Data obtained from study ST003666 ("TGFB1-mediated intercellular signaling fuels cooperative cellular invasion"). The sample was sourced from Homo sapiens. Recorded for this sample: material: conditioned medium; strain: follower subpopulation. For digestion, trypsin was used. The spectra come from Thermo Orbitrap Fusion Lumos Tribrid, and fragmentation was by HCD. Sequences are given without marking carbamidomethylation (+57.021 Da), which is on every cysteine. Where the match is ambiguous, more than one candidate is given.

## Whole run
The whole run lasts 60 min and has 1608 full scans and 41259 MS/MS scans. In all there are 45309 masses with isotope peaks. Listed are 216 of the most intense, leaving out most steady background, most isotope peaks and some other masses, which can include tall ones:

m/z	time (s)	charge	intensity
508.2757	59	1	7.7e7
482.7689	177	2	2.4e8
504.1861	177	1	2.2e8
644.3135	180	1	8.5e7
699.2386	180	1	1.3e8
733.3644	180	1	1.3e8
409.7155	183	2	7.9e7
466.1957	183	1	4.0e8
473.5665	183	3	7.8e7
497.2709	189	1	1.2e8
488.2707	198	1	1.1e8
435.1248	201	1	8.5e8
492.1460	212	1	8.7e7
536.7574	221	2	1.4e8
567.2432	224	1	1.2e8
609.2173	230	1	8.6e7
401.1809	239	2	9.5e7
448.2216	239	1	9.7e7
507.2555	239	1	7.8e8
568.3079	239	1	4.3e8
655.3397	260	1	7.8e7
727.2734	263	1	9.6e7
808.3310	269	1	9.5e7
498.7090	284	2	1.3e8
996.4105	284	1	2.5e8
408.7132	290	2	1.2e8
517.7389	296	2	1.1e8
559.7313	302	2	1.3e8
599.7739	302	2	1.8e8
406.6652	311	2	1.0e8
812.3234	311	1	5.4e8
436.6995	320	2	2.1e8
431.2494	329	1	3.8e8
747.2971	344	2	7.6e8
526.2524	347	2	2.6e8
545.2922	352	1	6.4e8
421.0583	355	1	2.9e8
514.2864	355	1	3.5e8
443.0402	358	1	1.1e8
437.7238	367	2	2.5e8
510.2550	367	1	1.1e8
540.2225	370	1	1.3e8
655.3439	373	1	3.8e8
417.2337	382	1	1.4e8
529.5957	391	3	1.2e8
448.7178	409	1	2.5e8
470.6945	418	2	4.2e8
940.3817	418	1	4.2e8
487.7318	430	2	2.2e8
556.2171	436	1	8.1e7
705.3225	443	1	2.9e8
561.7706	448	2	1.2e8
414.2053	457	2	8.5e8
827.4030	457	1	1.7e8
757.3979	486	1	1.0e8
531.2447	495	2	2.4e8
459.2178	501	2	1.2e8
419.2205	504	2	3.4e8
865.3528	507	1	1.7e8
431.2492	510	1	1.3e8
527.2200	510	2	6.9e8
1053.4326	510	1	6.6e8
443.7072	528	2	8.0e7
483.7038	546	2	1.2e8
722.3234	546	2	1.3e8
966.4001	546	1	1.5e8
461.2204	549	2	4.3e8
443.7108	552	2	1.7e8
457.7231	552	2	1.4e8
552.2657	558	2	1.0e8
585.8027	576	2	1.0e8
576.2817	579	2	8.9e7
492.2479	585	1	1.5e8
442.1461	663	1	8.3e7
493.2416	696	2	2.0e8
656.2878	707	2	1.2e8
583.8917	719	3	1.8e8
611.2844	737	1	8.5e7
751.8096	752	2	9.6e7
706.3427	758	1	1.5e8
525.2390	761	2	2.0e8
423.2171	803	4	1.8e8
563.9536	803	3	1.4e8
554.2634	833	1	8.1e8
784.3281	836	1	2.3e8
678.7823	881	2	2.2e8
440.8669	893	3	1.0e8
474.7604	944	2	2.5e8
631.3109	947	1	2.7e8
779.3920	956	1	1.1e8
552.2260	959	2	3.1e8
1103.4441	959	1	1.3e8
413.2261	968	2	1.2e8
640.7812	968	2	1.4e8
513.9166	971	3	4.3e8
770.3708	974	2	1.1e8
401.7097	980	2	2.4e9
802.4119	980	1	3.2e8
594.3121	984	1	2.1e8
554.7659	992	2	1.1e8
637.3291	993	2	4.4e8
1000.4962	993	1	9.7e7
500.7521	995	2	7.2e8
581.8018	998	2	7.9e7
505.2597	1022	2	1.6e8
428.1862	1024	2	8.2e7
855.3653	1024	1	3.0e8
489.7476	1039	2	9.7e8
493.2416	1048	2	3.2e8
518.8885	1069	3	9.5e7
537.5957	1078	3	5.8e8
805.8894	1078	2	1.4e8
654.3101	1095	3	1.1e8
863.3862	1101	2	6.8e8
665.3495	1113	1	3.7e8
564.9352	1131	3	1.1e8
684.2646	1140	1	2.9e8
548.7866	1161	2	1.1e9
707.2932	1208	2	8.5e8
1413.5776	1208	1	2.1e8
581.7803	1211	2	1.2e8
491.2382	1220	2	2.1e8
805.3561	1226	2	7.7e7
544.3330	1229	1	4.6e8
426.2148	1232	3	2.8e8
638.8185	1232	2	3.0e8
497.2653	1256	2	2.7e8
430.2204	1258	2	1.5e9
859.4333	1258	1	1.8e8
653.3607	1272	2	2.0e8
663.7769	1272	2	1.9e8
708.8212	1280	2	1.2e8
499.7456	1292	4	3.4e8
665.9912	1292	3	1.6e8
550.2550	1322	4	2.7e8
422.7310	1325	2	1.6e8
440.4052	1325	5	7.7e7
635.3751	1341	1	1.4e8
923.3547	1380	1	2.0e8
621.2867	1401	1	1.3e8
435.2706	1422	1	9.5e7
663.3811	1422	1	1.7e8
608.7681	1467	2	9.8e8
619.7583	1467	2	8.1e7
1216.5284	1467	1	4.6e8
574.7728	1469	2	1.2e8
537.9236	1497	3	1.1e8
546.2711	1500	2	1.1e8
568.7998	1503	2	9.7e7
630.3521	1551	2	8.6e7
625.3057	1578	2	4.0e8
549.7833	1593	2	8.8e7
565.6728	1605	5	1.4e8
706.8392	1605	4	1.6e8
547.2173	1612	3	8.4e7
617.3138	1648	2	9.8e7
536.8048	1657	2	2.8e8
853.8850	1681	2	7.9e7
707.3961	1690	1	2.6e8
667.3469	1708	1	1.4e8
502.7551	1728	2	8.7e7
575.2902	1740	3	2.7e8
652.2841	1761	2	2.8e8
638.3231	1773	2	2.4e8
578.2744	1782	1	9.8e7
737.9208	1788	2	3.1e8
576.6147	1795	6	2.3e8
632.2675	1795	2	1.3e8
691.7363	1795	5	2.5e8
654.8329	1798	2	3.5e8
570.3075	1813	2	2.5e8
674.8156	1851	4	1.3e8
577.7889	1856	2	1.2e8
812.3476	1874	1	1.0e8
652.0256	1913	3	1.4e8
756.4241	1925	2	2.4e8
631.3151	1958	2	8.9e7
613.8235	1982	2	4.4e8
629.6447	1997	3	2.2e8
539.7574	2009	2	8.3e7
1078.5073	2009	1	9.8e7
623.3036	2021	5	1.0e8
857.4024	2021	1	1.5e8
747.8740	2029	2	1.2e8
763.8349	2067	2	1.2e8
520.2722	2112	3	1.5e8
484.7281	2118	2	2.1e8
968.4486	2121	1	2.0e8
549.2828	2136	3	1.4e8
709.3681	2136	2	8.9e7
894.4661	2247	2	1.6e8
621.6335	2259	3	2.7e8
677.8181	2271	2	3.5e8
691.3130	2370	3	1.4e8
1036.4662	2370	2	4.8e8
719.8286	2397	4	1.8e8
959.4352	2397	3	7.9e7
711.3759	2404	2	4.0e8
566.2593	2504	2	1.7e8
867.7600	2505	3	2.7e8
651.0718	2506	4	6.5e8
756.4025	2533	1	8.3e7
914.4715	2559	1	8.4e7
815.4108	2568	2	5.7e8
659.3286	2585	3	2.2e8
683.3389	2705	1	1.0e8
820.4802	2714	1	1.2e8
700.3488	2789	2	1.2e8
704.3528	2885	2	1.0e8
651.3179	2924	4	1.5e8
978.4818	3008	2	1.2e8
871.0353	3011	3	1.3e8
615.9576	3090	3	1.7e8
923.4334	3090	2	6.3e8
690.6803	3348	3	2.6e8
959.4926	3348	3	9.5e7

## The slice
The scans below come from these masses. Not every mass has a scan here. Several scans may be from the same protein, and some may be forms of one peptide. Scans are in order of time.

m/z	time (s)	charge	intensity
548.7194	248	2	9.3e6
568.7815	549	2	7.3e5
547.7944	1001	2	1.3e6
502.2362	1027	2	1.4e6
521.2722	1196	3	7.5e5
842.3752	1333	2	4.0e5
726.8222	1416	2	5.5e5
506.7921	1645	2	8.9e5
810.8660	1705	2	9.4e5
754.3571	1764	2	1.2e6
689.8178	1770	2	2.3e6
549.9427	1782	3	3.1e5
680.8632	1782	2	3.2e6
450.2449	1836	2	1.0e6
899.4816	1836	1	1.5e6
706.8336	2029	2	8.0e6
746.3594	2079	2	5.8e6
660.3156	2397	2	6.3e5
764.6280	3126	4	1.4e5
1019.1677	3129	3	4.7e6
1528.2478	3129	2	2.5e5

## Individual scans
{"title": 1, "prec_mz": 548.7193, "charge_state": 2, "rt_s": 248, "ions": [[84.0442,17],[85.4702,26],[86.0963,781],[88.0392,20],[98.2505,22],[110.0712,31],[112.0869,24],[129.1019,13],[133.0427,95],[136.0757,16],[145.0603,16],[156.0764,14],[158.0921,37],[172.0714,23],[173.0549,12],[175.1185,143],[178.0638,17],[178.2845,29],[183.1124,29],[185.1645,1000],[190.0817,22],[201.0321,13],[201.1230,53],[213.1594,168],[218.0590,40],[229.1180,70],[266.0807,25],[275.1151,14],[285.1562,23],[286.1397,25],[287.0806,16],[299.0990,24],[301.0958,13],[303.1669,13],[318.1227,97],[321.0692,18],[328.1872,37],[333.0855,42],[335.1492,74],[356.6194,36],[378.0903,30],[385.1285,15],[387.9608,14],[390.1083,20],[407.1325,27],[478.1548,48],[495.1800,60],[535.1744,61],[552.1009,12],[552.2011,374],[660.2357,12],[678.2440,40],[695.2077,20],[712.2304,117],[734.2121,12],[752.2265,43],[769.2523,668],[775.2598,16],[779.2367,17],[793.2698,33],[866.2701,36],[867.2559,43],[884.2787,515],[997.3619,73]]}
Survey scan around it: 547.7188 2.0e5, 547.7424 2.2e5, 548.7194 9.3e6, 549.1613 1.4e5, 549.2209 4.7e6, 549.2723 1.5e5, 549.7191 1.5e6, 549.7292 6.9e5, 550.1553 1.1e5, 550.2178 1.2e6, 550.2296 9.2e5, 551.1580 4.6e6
Candidate sequences:
#1 VLDGCGCCR [99%]
Matched peaks: y1 = 175.1185, y2 = 335.1492, y3 = 495.1800, y4 = 552.2011, y5 = 712.2304, y5++ = 356.6194, y6 = 769.2523, y6++ = 385.1285, y7 = 884.2787, y8 = 997.3619, b2 = 213.1594, b3 = 328.1872, y1-NH3 = 158.0921, y2-NH3 = 318.1227, y3-NH3 = 478.1548, y4-NH3 = 535.1744, y5-NH3 = 695.2077, y6-NH3 = 752.2265, y7-H2O = 866.2701, y7-NH3 = 867.2559, a2 = 185.1645, internal DG-CO = 145.0603, internal DG = 173.0549, internal LD-CO = 201.1230, internal GC = 218.0590, internal LD = 229.1180, internal LDG = 286.1397, internal CC = 321.0692, internal DGC = 333.0855, internal CGC = 378.0903, internal DGCG = 390.1083, immonium L/I = 86.0963, immonium D = 88.0392, immonium R-NH3 = 112.0869, immonium C(cam) = 133.0427

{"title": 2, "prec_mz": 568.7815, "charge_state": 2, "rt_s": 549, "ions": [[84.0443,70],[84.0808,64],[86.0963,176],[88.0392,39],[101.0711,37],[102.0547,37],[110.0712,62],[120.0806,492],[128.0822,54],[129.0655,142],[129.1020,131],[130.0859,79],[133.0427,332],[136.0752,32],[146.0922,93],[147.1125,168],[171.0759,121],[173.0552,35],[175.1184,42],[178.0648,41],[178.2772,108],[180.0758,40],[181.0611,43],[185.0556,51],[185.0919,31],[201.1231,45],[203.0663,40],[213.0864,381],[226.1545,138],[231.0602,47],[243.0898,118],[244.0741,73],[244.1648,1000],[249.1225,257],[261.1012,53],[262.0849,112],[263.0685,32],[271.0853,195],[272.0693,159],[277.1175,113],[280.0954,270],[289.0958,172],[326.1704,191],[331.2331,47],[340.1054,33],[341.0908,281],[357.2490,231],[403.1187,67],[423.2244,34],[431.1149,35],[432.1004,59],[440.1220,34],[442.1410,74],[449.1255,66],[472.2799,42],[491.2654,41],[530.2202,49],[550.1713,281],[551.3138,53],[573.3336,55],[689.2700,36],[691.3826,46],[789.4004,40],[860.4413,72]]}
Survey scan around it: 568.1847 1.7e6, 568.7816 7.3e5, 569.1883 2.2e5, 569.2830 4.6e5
Candidate sequences:
#1 FEATDNQAIK [75%]
Matched peaks: y1 = 147.1125, y3 = 331.2331, y5 = 573.3336, y7 = 789.4004, y8 = 860.4413, b2 = 277.1175, y1-H2O = 129.1020, y1-NH3 = 130.0859, a2 = 249.1225, immonium E-H2O = 84.0443, immonium K-NH3 = 84.0808, immonium L/I = 86.0963, immonium D = 88.0392, immonium Q = 101.0711, immonium E = 102.0547, immonium F = 120.0806

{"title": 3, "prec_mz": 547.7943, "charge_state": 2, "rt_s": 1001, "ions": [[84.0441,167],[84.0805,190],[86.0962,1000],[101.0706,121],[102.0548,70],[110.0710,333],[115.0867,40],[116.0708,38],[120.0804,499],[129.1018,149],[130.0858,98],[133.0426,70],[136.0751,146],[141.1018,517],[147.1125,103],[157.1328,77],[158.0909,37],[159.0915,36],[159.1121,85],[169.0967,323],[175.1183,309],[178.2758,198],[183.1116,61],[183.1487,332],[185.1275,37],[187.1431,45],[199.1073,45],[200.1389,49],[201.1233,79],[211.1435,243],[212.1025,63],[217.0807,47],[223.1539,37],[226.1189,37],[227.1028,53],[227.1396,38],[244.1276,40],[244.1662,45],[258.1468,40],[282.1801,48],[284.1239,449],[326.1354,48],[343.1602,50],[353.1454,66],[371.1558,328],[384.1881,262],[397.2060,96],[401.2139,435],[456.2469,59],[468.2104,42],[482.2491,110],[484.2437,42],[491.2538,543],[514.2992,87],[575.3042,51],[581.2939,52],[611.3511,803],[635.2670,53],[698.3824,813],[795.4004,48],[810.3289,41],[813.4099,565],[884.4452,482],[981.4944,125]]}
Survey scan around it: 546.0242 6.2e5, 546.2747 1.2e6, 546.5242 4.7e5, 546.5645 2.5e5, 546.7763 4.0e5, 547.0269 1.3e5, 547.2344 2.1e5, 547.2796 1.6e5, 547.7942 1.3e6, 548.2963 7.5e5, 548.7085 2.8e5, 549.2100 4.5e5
Candidate sequences:
#1 LPADSPIPER [99%]
Matched peaks: y1 = 175.1183, y3 = 401.2139, y4 = 514.2992, y5 = 611.3511, y6 = 698.3824, y7 = 813.4099, y8 = 884.4452, y9 = 981.4944, y9++ = 491.2538, b2 = 211.1435, b3 = 282.1801, b4 = 397.2060, b5 = 484.2437, b6 = 581.2939, y1-NH3 = 158.0909, y3-NH3 = 384.1881, y7-H2O = 795.4004, y9-H2O++ = 482.2491, a2 = 183.1487, a5 = 456.2469, internal PA-CO = 141.1018, internal PA = 169.0967, internal PE-CO = 199.1073, internal PE = 227.1028, internal PAD = 284.1239, internal PADS = 371.1558, internal PADSP = 468.2104, immonium E-H2O = 84.0441, immonium L/I = 86.0962, immonium E = 102.0548

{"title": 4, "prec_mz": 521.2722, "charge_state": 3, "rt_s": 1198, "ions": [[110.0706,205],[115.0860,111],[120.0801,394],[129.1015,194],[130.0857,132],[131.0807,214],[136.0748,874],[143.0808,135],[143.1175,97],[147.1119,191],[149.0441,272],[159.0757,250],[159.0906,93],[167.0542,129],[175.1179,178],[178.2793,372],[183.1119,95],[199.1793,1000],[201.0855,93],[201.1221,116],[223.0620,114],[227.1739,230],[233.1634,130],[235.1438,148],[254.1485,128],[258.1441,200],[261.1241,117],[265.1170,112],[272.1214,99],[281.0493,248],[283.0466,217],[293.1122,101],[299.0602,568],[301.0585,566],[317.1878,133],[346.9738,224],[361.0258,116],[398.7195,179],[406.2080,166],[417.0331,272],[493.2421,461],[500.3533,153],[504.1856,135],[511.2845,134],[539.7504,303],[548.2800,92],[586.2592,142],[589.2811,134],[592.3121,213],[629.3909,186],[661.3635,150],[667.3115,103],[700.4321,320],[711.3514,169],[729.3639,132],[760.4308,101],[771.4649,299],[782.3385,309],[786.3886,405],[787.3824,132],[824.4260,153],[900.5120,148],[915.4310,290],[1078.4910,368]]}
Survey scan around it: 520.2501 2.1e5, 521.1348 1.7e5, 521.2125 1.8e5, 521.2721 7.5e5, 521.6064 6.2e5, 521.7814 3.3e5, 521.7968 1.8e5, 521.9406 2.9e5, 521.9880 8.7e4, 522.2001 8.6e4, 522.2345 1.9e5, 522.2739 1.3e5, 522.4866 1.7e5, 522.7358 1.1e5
Candidate sequences:
#1 LLSAVYEGHVSCVK [99%]
Matched peaks: y1 = 147.1119, y3 = 406.2080, y4 = 493.2421, y5 = 592.3121, y6 = 729.3639, y7 = 786.3886, y8 = 915.4310, y9 = 1078.4910, y9++ = 539.7504, y10++ = 589.2811, b2 = 227.1739, y1-H2O = 129.1015, y1-NH3 = 130.0857, y6-H2O = 711.3514, a2 = 199.1793, internal SAV = 258.1441, immonium H = 110.0706, immonium Y = 136.0748

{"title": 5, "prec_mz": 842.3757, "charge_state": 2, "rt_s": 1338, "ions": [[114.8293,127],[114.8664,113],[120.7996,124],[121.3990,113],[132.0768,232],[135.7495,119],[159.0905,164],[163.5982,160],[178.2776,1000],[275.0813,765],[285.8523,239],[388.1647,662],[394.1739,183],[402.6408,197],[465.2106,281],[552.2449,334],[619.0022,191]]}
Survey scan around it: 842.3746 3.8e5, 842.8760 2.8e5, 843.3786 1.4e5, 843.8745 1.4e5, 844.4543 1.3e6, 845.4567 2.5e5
Candidate sequences:
#1 NCLVQTTEWSACSK [90%]
Matched peaks: y3 = 394.1739, y4 = 465.2106, y5 = 552.2449, b2 = 275.0813, b3 = 388.1647, immonium W = 159.0905

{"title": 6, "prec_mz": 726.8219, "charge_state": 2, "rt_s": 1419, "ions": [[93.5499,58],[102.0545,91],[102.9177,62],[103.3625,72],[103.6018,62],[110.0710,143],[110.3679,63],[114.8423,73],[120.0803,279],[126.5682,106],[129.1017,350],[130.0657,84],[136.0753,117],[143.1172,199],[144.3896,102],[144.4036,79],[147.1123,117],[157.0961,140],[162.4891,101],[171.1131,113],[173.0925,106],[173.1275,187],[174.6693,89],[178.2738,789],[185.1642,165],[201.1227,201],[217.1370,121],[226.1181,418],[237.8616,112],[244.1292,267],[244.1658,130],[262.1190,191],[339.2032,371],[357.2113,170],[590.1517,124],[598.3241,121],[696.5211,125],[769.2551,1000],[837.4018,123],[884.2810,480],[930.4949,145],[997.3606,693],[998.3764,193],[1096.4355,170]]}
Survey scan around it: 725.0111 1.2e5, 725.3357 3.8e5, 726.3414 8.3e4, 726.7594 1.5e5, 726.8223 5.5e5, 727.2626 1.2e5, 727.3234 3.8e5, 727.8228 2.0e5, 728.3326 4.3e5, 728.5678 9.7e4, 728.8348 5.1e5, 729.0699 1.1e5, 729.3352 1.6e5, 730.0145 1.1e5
Against scan 1, the neutral mass is about 356.21 Da heavier. Shared peaks include scan 1's y6, y7 and y8.
Candidate sequences:
#1 GVSLVLDGCGCCR [99%]
Matched peaks: y6 = 769.2551, y7 = 884.2810, y8 = 997.3606, y9 = 1096.4355, b2 = 157.0961, b3 = 244.1292, b4 = 357.2113, b3-H2O = 226.1181, b4-H2O = 339.2032, a2 = 129.1017, internal SL-CO = 173.1275, internal SL = 201.1227

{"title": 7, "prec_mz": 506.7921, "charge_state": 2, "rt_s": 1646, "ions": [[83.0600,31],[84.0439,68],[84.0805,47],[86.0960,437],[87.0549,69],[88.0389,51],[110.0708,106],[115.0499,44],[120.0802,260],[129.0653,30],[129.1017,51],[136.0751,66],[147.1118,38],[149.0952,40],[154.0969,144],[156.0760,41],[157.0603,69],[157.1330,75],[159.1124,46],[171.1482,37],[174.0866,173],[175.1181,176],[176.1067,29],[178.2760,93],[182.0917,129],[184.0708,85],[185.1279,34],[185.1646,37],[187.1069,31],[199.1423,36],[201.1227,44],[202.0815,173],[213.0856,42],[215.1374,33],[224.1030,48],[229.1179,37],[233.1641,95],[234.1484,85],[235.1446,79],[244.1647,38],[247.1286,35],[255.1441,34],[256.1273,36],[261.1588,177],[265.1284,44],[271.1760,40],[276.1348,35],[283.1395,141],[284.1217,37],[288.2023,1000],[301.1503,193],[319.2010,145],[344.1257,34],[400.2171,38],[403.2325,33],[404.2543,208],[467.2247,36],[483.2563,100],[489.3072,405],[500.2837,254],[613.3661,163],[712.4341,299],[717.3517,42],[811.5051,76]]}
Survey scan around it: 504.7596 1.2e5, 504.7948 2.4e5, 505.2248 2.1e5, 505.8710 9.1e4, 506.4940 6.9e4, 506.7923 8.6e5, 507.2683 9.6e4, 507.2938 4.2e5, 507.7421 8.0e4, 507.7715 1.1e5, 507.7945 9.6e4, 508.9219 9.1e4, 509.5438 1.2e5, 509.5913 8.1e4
Candidate sequences:
#1 NSVVIPDLR [99%]
Matched peaks: y1 = 175.1181, y2 = 288.2023, y3 = 403.2325, y4 = 500.2837, y5 = 613.3661, y6 = 712.4341, y7 = 811.5051, b2 = 202.0815, b3 = 301.1503, b4 = 400.2171, y2-NH3 = 271.1760, y4-NH3 = 483.2563, b2-H2O = 184.0708, b3-H2O = 283.1395, b3-NH3 = 284.1217, a1 = 87.0549, a2 = 174.0866, internal SV-CO = 159.1124, internal VV-CO = 171.1482, internal SV = 187.1069, internal VV = 199.1423, internal DL-CO = 201.1227, internal PD = 213.0856, internal DL = 229.1179, immonium L/I = 86.0960, immonium D = 88.0389

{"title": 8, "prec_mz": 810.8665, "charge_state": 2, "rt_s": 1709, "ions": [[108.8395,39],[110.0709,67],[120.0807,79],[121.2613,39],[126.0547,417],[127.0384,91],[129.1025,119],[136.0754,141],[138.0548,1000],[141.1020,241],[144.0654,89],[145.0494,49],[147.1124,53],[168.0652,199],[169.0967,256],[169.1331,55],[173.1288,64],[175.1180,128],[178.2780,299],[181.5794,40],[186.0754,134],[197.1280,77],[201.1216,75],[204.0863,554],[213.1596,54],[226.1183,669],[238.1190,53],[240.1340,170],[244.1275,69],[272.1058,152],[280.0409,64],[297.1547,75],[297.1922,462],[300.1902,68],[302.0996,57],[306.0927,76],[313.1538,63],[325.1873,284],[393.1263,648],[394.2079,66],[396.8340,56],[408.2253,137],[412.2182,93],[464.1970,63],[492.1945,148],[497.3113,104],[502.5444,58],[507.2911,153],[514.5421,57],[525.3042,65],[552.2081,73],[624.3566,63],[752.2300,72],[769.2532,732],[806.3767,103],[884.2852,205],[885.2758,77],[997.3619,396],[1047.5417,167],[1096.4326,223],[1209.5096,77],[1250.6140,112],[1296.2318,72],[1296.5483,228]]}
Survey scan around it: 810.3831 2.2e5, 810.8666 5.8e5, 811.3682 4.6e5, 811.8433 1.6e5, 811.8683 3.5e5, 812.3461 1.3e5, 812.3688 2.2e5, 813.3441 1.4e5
Against scan 6, the neutral mass is about 168.09 Da heavier. The peaks in common include that scan's y6, y7, y8 and y9. Moved by the same mass: that scan's b2 to 325.1873 (b4 here), b3 to 412.2182 (b5 here), b4 to 525.3042 (b6 here).
Candidate sequences:
#1 PAGVSLVLDGCGCCR [99%]
Matched peaks: y1 = 175.1180, y4 = 552.2081, y6 = 769.2532, y7 = 884.2852, y8 = 997.3619, y9 = 1096.4326, y10 = 1209.5096, y11 = 1296.5483, b2 = 169.0967, b3 = 226.1183, b4 = 325.1873, b5 = 412.2182, b6 = 525.3042, y6-NH3 = 752.2300, b5-H2O = 394.2079, b6-H2O = 507.2911, a2 = 141.1020, a4 = 297.1922, a6 = 497.3113, internal GVS = 244.1275, internal VSL = 300.1902

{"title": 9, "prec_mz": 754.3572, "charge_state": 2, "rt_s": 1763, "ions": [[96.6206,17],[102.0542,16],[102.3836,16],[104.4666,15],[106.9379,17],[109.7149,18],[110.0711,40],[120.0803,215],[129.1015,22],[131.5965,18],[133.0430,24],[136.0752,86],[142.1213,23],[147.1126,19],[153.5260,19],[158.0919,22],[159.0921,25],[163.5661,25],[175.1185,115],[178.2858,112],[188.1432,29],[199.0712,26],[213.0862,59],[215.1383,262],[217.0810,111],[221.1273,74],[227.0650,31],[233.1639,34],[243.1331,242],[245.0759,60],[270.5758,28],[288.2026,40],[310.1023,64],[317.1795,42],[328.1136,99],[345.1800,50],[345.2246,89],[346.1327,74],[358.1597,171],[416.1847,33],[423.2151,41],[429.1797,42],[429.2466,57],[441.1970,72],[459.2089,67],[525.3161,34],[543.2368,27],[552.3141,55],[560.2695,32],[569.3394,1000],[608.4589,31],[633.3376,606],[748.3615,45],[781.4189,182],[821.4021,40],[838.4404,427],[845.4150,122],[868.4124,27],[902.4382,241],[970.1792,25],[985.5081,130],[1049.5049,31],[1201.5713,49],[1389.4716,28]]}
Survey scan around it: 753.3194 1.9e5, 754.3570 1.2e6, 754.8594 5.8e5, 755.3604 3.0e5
Candidate sequences:
#1 LEDTFGPDPTM(ox)IR [99%]
Matched peaks: y1 = 175.1185, y2 = 288.2026, y5 = 633.3376, y6 = 748.3615, y7 = 845.4150, y7++ = 423.2151, y8 = 902.4382, y9 = 1049.5049, b2 = 243.1331, b3 = 358.1597, b4 = 459.2089, y1-NH3 = 158.0919, y5-CH4SO = 569.3394, y7-CH4SO = 781.4189, y8-CH4SO = 838.4404, y9-CH4SO = 985.5081, b4-H2O = 441.1970, a2 = 215.1383, immonium E = 102.0542, immonium F = 120.0803

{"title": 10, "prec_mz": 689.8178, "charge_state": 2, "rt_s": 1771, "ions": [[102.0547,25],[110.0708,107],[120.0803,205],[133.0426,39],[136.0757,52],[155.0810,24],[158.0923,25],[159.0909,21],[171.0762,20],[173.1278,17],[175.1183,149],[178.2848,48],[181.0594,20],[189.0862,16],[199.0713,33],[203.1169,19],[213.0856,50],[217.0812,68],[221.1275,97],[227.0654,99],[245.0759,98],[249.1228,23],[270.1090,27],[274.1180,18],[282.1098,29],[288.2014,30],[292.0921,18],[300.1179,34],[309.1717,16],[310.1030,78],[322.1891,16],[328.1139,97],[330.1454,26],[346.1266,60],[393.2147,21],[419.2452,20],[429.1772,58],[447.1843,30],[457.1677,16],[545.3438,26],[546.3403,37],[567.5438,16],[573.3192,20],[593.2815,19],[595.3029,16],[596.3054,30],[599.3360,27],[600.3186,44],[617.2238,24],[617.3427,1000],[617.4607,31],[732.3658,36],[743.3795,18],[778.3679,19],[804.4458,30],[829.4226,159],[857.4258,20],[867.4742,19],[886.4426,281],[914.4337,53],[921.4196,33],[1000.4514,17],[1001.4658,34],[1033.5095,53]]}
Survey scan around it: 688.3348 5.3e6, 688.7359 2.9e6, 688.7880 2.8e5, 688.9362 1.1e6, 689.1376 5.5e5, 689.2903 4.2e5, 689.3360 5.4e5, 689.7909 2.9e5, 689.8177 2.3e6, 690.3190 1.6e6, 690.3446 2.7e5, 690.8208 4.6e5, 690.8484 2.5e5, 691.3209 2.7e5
Candidate sequences:
#1 EDTFGPDPTMIR [99%]
Matched peaks: y1 = 175.1183, y2 = 288.2014, y3 = 419.2452, y5 = 617.3427, y6 = 732.3658, y7 = 829.4226, y8 = 886.4426, y9 = 1033.5095, b2 = 245.0759, b3 = 346.1266, y1-NH3 = 158.0923, y5-H2O = 599.3360, y5-NH3 = 600.3186, b2-H2O = 227.0654, b3-H2O = 328.1139, a1 = 102.0547, a2 = 217.0812, internal GP = 155.0810, internal PD = 213.0856, internal TF-CO = 221.1275, internal TF = 249.1228, internal GPD = 270.1090, internal PTM = 330.1454, immonium F = 120.0803

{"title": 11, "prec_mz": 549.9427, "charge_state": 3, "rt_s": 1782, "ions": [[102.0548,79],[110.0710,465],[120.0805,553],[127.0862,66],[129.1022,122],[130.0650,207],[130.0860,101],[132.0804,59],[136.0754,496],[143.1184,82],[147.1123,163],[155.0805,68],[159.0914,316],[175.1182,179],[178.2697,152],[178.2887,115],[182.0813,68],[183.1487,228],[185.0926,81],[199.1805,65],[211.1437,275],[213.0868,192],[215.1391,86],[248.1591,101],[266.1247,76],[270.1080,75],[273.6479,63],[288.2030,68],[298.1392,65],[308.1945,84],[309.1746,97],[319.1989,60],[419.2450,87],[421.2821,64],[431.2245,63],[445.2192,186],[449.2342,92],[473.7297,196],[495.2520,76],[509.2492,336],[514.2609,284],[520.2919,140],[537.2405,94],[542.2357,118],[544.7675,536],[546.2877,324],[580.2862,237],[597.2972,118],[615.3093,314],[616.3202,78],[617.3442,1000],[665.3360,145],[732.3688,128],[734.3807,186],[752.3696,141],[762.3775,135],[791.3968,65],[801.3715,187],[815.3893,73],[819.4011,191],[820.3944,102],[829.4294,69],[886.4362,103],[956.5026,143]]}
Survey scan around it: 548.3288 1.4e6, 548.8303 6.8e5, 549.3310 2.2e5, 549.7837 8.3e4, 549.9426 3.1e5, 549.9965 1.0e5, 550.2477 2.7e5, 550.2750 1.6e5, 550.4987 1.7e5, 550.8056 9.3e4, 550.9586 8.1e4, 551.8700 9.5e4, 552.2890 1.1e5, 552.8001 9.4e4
Against scan 10, the neutral mass is about 269.19 Da heavier. Recurring here: scan 10's y1, y2, y3, y5, y6, y7 and y8. Shifted by that mass: scan 10's b2 to 514.2609 (b4 here), b3 to 615.3093 (b5 here).
Candidate sequences:
#1 RLEDTFGPDPTMIR [99%]
Matched peaks: y1 = 175.1182, y2 = 288.2030, y3 = 419.2450, y4 = 520.2919, y5 = 617.3442, y5++ = 309.1746, y6 = 732.3688, y7 = 829.4294, y8 = 886.4362, b4 = 514.2609, b5 = 615.3093, b6 = 762.3775, b7 = 819.4011, b2-NH3++ = 127.0862, b5-H2O = 597.2972, a6 = 734.3807, internal GPD = 270.1080, immonium E = 102.0548, immonium F = 120.0805

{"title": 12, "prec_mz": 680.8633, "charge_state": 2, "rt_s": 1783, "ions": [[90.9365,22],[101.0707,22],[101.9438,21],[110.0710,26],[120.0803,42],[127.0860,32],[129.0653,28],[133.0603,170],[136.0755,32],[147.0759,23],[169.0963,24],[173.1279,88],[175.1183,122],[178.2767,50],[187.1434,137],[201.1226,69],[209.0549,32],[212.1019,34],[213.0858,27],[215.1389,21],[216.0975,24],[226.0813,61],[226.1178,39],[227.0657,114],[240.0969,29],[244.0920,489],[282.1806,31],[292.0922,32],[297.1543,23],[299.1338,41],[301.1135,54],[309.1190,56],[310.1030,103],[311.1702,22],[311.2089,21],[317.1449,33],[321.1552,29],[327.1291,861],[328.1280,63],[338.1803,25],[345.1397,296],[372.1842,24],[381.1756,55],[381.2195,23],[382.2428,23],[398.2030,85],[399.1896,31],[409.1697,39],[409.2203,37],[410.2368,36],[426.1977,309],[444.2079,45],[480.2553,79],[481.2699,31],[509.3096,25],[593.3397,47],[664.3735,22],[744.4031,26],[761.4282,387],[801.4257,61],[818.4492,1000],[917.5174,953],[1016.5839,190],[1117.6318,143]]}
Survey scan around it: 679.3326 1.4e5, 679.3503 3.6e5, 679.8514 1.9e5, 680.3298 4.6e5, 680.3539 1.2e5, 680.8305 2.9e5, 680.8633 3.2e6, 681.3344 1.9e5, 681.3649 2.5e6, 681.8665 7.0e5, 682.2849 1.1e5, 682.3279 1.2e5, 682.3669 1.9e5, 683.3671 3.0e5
Candidate sequences:
#1 DQTVVGPALAAYR [99%]
Matched peaks: y1 = 175.1183, y2 = 338.1803, y3 = 409.2203, y4 = 480.2553, y5 = 593.3397, y6 = 664.3735, y7 = 761.4282, y7++ = 381.2195, y8 = 818.4492, y9 = 917.5174, y10 = 1016.5839, y11 = 1117.6318, b2 = 244.0920, b3 = 345.1397, b4 = 444.2079, y2-NH3 = 321.1552, y7-NH3 = 744.4031, y8-NH3 = 801.4257, b2-H2O = 226.0813, b2-NH3 = 227.0657, b3-H2O = 327.1291, b4-H2O = 426.1977, a2 = 216.0975, a3 = 317.1449, internal PA = 169.0963, internal TV-CO = 173.1279, internal TV = 201.1226, internal GPA = 226.1178, internal PAL = 282.1806, immonium Q = 101.0707, immonium Y = 136.0755

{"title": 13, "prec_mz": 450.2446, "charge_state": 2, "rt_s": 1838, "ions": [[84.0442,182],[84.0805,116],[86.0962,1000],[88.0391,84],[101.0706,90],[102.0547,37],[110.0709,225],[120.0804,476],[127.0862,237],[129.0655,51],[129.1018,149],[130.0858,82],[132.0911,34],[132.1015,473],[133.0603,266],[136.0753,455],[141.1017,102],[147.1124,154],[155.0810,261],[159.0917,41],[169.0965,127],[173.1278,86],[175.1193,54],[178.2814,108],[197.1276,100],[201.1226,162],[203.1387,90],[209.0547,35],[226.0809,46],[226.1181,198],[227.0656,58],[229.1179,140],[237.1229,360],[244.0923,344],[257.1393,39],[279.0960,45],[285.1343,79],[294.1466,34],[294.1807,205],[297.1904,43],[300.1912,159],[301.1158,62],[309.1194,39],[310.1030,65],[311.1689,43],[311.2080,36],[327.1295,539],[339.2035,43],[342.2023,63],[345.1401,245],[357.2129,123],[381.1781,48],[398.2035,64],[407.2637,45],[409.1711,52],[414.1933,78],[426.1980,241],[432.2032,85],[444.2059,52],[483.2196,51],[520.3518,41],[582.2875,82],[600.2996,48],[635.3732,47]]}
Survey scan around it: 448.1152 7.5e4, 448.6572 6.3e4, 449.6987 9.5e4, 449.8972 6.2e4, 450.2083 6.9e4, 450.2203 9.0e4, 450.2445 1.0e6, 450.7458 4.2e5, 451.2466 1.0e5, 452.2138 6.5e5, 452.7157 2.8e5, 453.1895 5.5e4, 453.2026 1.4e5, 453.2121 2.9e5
Against scan 12, the neutral mass is about 461.24 Da lighter. Shared peaks include scan 12's b2, b3 and b4. Moved by the same mass: that scan's y5 to 132.1015 (y1 here), y6 to 203.1387 (y2 here), y7 to 300.1912 (y3 here), y8 to 357.2129 (y4 here).
Candidate sequences:
#1 DQTVVGPAL [99%]
Matched peaks: y1 = 132.1015, y2 = 203.1387, y3 = 300.1912, y4 = 357.2129, b2 = 244.0923, b3 = 345.1401, b4 = 444.2059, b6 = 600.2996, y4-H2O = 339.2035, b2-H2O = 226.0809, b2-NH3 = 227.0656, b3-H2O = 327.1295, b4-H2O = 426.1980, b6-H2O = 582.2875, a1 = 88.0391, internal GPA = 226.1181, immonium Q-NH3 = 84.0442, immonium L/I = 86.0962, immonium Q = 101.0706

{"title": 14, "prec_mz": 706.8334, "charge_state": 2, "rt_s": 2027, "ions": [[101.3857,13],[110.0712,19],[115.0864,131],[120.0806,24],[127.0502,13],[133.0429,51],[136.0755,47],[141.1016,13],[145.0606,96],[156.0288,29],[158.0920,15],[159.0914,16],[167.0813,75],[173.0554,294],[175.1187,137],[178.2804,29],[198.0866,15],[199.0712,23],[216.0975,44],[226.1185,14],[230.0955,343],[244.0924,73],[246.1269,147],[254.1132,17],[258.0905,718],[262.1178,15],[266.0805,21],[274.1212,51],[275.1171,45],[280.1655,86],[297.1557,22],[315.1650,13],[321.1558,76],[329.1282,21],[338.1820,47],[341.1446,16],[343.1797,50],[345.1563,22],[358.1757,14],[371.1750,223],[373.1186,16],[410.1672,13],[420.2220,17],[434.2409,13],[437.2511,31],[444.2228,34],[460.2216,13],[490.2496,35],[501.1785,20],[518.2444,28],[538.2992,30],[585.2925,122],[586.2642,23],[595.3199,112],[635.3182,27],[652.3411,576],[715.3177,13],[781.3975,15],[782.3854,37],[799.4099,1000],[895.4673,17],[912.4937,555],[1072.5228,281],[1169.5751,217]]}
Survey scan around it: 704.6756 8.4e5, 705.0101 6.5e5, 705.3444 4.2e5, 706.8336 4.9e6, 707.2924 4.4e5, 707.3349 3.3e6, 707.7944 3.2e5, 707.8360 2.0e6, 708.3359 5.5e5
Candidate sequences:
#1 DGAPCIFGGTVYR [99%]
Matched peaks: y1 = 175.1187, y2 = 338.1820, y3 = 437.2511, y4 = 538.2992, y5 = 595.3199, y6 = 652.3411, y7 = 799.4099, y8 = 912.4937, y9 = 1072.5228, y10 = 1169.5751, y10++ = 585.2925, b2 = 173.0554, b3 = 244.0924, b4 = 341.1446, b5 = 501.1785, y1-NH3 = 158.0920, y2-NH3 = 321.1558, y3-NH3 = 420.2220, y6-NH3 = 635.3182, y7-H2O = 781.3975, y7-NH3 = 782.3854, y8-NH3 = 895.4673, a2 = 145.0606, a3 = 216.0975, internal GAP = 226.1185, internal PC-CO = 230.0955, internal CI-CO = 246.1269, internal PC = 258.0905, internal FGG = 262.1178, internal CI = 274.1212, internal GGTV = 315.1650, internal APC = 329.1282, internal PCI = 371.1750, internal PCIF = 518.2444, immonium F = 120.0806, immonium C(cam) = 133.0429, immonium Y = 136.0755

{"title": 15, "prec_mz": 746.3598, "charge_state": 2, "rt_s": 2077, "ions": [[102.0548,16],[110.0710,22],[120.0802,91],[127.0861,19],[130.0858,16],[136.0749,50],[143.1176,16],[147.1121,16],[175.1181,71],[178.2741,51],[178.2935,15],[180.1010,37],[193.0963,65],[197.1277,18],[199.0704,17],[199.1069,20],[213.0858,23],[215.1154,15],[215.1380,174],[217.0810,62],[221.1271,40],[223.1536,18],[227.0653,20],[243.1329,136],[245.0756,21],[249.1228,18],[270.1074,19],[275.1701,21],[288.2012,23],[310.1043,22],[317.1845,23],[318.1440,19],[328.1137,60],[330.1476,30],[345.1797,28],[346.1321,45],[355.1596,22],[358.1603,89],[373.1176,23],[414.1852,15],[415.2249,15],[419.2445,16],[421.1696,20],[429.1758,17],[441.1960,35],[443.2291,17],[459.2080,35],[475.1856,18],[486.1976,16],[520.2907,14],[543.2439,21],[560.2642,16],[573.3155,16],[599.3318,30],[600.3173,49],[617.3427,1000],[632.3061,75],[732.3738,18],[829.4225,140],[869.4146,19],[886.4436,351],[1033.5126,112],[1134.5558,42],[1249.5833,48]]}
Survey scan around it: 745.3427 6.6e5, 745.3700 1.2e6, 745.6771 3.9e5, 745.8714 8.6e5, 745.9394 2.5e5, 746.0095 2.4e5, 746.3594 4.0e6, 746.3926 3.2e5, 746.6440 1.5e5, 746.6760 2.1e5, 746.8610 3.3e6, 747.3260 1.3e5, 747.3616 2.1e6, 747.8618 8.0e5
Against scan 9, this peptide measures about 15.99 Da lighter. Recurring here: scan 9's b2, b3, b4, y1 and y2. Moved by the same mass: scan 9's y5 to 617.3427, y6 to 732.3738, y7 to 829.4225, y8 to 886.4436, y9 to 1033.5126.
Candidate sequences:
#1 LEDTFGPDPTMIR [99%]
Matched peaks: y1 = 175.1181, y2 = 288.2012, y3 = 419.2445, y4 = 520.2907, y5 = 617.3427, y6 = 732.3738, y7 = 829.4225, y8 = 886.4436, y9 = 1033.5126, y10 = 1134.5558, y11 = 1249.5833, b2 = 243.1329, b3 = 358.1603, b4 = 459.2080, y5-H2O = 599.3318, y5-NH3 = 600.3173, y8-NH3 = 869.4146, b4-H2O = 441.1960, a2 = 215.1380, internal DT-H2O = 199.0704, internal PT = 199.1069, internal PD = 213.0858, internal DT = 217.0810, internal TF-CO = 221.1271, internal ED-H2O = 227.0653, internal ED = 245.0756, internal TF = 249.1228, internal GPD = 270.1074, internal PTM = 330.1476, internal DTFG = 421.1696, internal PTMI = 443.2291, immonium E = 102.0548, immonium F = 120.0802

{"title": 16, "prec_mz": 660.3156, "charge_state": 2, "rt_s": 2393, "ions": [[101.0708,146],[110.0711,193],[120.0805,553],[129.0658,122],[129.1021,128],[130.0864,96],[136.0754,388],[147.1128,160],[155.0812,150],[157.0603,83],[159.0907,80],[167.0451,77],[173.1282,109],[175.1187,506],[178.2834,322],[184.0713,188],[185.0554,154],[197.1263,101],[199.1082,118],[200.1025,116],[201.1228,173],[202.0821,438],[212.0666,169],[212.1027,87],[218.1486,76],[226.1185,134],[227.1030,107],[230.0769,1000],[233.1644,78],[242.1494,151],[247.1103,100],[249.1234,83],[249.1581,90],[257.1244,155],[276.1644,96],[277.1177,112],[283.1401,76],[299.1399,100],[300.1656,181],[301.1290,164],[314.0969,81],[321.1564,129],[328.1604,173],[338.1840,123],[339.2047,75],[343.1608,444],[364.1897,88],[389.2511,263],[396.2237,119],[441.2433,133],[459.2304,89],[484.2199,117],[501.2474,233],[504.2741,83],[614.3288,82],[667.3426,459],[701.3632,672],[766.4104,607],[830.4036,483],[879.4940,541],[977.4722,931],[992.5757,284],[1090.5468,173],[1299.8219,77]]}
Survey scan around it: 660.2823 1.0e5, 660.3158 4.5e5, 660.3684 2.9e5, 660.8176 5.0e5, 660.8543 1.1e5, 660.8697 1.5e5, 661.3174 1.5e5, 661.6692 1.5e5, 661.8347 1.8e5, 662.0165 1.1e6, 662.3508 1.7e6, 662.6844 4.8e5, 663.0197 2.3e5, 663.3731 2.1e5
Candidate sequences:
#1 NDIFESLYYR [99%]
Matched peaks: y1 = 175.1187, y2 = 338.1840, y3 = 501.2474, y4 = 614.3288, y5 = 701.3632, y6 = 830.4036, y7 = 977.4722, y8 = 1090.5468, b2 = 230.0769, b3 = 343.1608, y2-NH3 = 321.1564, y3-NH3 = 484.2199, b2-H2O = 212.0666, a2 = 202.0821, internal SL-CO = 173.1282, internal SL = 201.1228, internal FE-CO = 249.1234, internal FE = 277.1177, immonium F = 120.0805, immonium Y = 136.0754

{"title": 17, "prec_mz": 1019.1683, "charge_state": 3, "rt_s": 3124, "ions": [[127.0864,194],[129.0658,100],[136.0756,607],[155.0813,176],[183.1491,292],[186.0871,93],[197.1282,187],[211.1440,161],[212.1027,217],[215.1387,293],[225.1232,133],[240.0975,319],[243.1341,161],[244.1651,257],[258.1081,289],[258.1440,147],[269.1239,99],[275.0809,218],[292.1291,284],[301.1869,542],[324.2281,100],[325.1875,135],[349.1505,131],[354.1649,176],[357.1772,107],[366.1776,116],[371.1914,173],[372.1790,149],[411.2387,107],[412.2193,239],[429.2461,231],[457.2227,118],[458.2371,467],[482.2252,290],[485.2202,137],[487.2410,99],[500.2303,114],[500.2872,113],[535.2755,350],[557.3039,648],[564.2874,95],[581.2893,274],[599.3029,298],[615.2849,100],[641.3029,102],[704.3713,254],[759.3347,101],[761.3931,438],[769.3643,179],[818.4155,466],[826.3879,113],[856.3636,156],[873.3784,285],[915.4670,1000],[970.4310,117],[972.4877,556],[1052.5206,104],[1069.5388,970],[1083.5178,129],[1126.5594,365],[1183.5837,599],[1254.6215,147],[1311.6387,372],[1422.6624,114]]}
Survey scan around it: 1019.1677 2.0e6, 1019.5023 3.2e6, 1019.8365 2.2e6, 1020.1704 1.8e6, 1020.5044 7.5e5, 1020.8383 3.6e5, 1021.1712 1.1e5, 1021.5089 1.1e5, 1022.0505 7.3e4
Candidate sequences:
#1 ELEQVCNPIISGLYQGAGGPGPGGFGAQGPK [99%]
Matched peaks: y2 = 244.1651, y3 = 301.1869, y4 = 429.2461, y5 = 500.2872, y6 = 557.3039, y7 = 704.3713, y8 = 761.3931, y9 = 818.4155, y10 = 915.4670, y10++ = 458.2371, y11 = 972.4877, y12 = 1069.5388, y12++ = 535.2755, y13 = 1126.5594, y14 = 1183.5837, y15 = 1254.6215, y16 = 1311.6387, b2 = 243.1341, b3 = 372.1790, b4 = 500.2303, b5 = 599.3029, b6 = 759.3347, b7 = 873.3784, b8 = 970.4310, b9 = 1083.5178, y4-NH3 = 412.2193, y12-NH3 = 1052.5206, y17-NH3 = 1422.6624, b2-H2O = 225.1232, b3-H2O = 354.1649, b4-H2O = 482.2252, b5-H2O = 581.2893, a2 = 215.1387, internal GP-CO = 127.0864, internal GA = 129.0658, internal GP = 155.0813, internal PI-CO = 183.1491, internal QG = 186.0871, internal PI = 211.1440, internal NP = 212.1027, internal EQ-H2O = 240.0975, internal EQ = 258.1081, internal ISG = 258.1440, internal GGPG = 269.1239, internal CN = 275.0809, internal YQ = 292.1291, internal PII = 324.2281, internal NPI = 325.1875, internal YQG = 349.1505, internal EQV = 357.1772, internal PGPGG = 366.1776, internal LEQ = 371.1914, internal CNPI = 485.2202, immonium Y = 136.0756

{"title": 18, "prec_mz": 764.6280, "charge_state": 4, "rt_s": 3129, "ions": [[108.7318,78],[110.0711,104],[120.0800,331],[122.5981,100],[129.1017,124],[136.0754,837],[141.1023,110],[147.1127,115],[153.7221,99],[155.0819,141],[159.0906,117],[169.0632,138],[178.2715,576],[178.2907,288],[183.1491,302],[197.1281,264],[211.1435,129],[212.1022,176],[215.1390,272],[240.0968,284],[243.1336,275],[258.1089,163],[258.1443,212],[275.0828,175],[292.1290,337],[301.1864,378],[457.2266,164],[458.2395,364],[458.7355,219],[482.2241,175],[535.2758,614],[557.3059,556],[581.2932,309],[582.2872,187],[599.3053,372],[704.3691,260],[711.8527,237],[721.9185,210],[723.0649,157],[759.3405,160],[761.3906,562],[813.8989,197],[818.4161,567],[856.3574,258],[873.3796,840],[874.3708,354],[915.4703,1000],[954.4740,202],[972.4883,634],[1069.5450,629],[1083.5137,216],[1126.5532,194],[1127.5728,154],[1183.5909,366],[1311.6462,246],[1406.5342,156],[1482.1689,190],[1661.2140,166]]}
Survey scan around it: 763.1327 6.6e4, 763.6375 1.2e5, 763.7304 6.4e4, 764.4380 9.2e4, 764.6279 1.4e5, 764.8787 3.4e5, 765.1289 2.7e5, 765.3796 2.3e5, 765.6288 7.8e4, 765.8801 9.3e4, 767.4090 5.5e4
The same neutral mass as scan 17, at another charge and at about the same time. Recurring here: scan 17's y10, y10++, y11, y12, y12++, y13, y14 and y16.
Candidate sequences:
#1 ELEQVCNPIISGLYQGAGGPGPGGFGAQGPK [99%]
Matched peaks: y1 = 147.1127, y3 = 301.1864, y6 = 557.3059, y7 = 704.3691, y8 = 761.3906, y9 = 818.4161, y10 = 915.4703, y10++ = 458.2395, y11 = 972.4883, y12 = 1069.5450, y12++ = 535.2758, y13 = 1126.5532, y14 = 1183.5909, y16 = 1311.6462, b2 = 243.1336, b5 = 599.3053, b6 = 759.3405, b7 = 873.3796, b9 = 1083.5137, y1-H2O = 129.1017, y17-NH3++ = 711.8527, b4-H2O = 482.2241, b5-H2O = 581.2932, b7-NH3 = 856.3574, a2 = 215.1390, internal GP = 155.0819, internal PI-CO = 183.1491, internal PI = 211.1435, internal NP = 212.1022, internal EQ-H2O = 240.0968, internal EQ = 258.1089, internal ISG = 258.1443, internal CN = 275.0828, internal YQ = 292.1290, immonium F = 120.0800, immonium Y = 136.0754

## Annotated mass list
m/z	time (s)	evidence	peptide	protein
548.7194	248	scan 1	VLDGCGCCR	CCN2 (or a close relative)
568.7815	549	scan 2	FEATDNQAIK (uncertain)	MTPN, if the peptide is right
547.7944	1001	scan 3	LPADSPIPER	EXT2
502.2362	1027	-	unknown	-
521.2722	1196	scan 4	LLSAVYEGHVSCVK	MTPN
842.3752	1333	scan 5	NCLVQTTEWSACSK	CCN2
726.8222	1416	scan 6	GVSLVLDGCGCCR	CCN2
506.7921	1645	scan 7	NSVVIPDLR	ROBO1
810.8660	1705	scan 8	PAGVSLVLDGCGCCR	CCN2
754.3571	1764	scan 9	LEDTFGPDPTM(ox)IR	CCN2
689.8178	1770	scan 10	EDTFGPDPTMIR	CCN2
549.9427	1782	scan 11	RLEDTFGPDPTMIR	CCN2
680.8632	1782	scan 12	DQTVVGPALAAYR	CCN2
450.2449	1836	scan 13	DQTVVGPAL	CCN2
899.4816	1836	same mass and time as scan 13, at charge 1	DQTVVGPAL	CCN2
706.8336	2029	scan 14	DGAPCIFGGTVYR	CCN2
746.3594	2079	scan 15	LEDTFGPDPTMIR	CCN2
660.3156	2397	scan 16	NDIFESLYYR	CCN2
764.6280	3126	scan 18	ELEQVCNPIISGLYQGAGGPGPGGFGAQGPK	HSPA1A
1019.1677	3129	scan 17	ELEQVCNPIISGLYQGAGGPGPGGFGAQGPK	HSPA1A
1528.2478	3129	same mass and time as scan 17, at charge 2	ELEQVCNPIISGLYQGAGGPGPGGFGAQGPK	HSPA1A

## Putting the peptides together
- Scans 1, 5, 6, 8, 9, 10, 11, 12, 13, 14, 15 and 16: 11 peptides of CCN family member 2 (CCN2, P29279). These scans cover residues 44-58, 99-111, 171-196, 198-211 and 333-342 of its 349 residues. 1 of the peptides could also come from a close relative.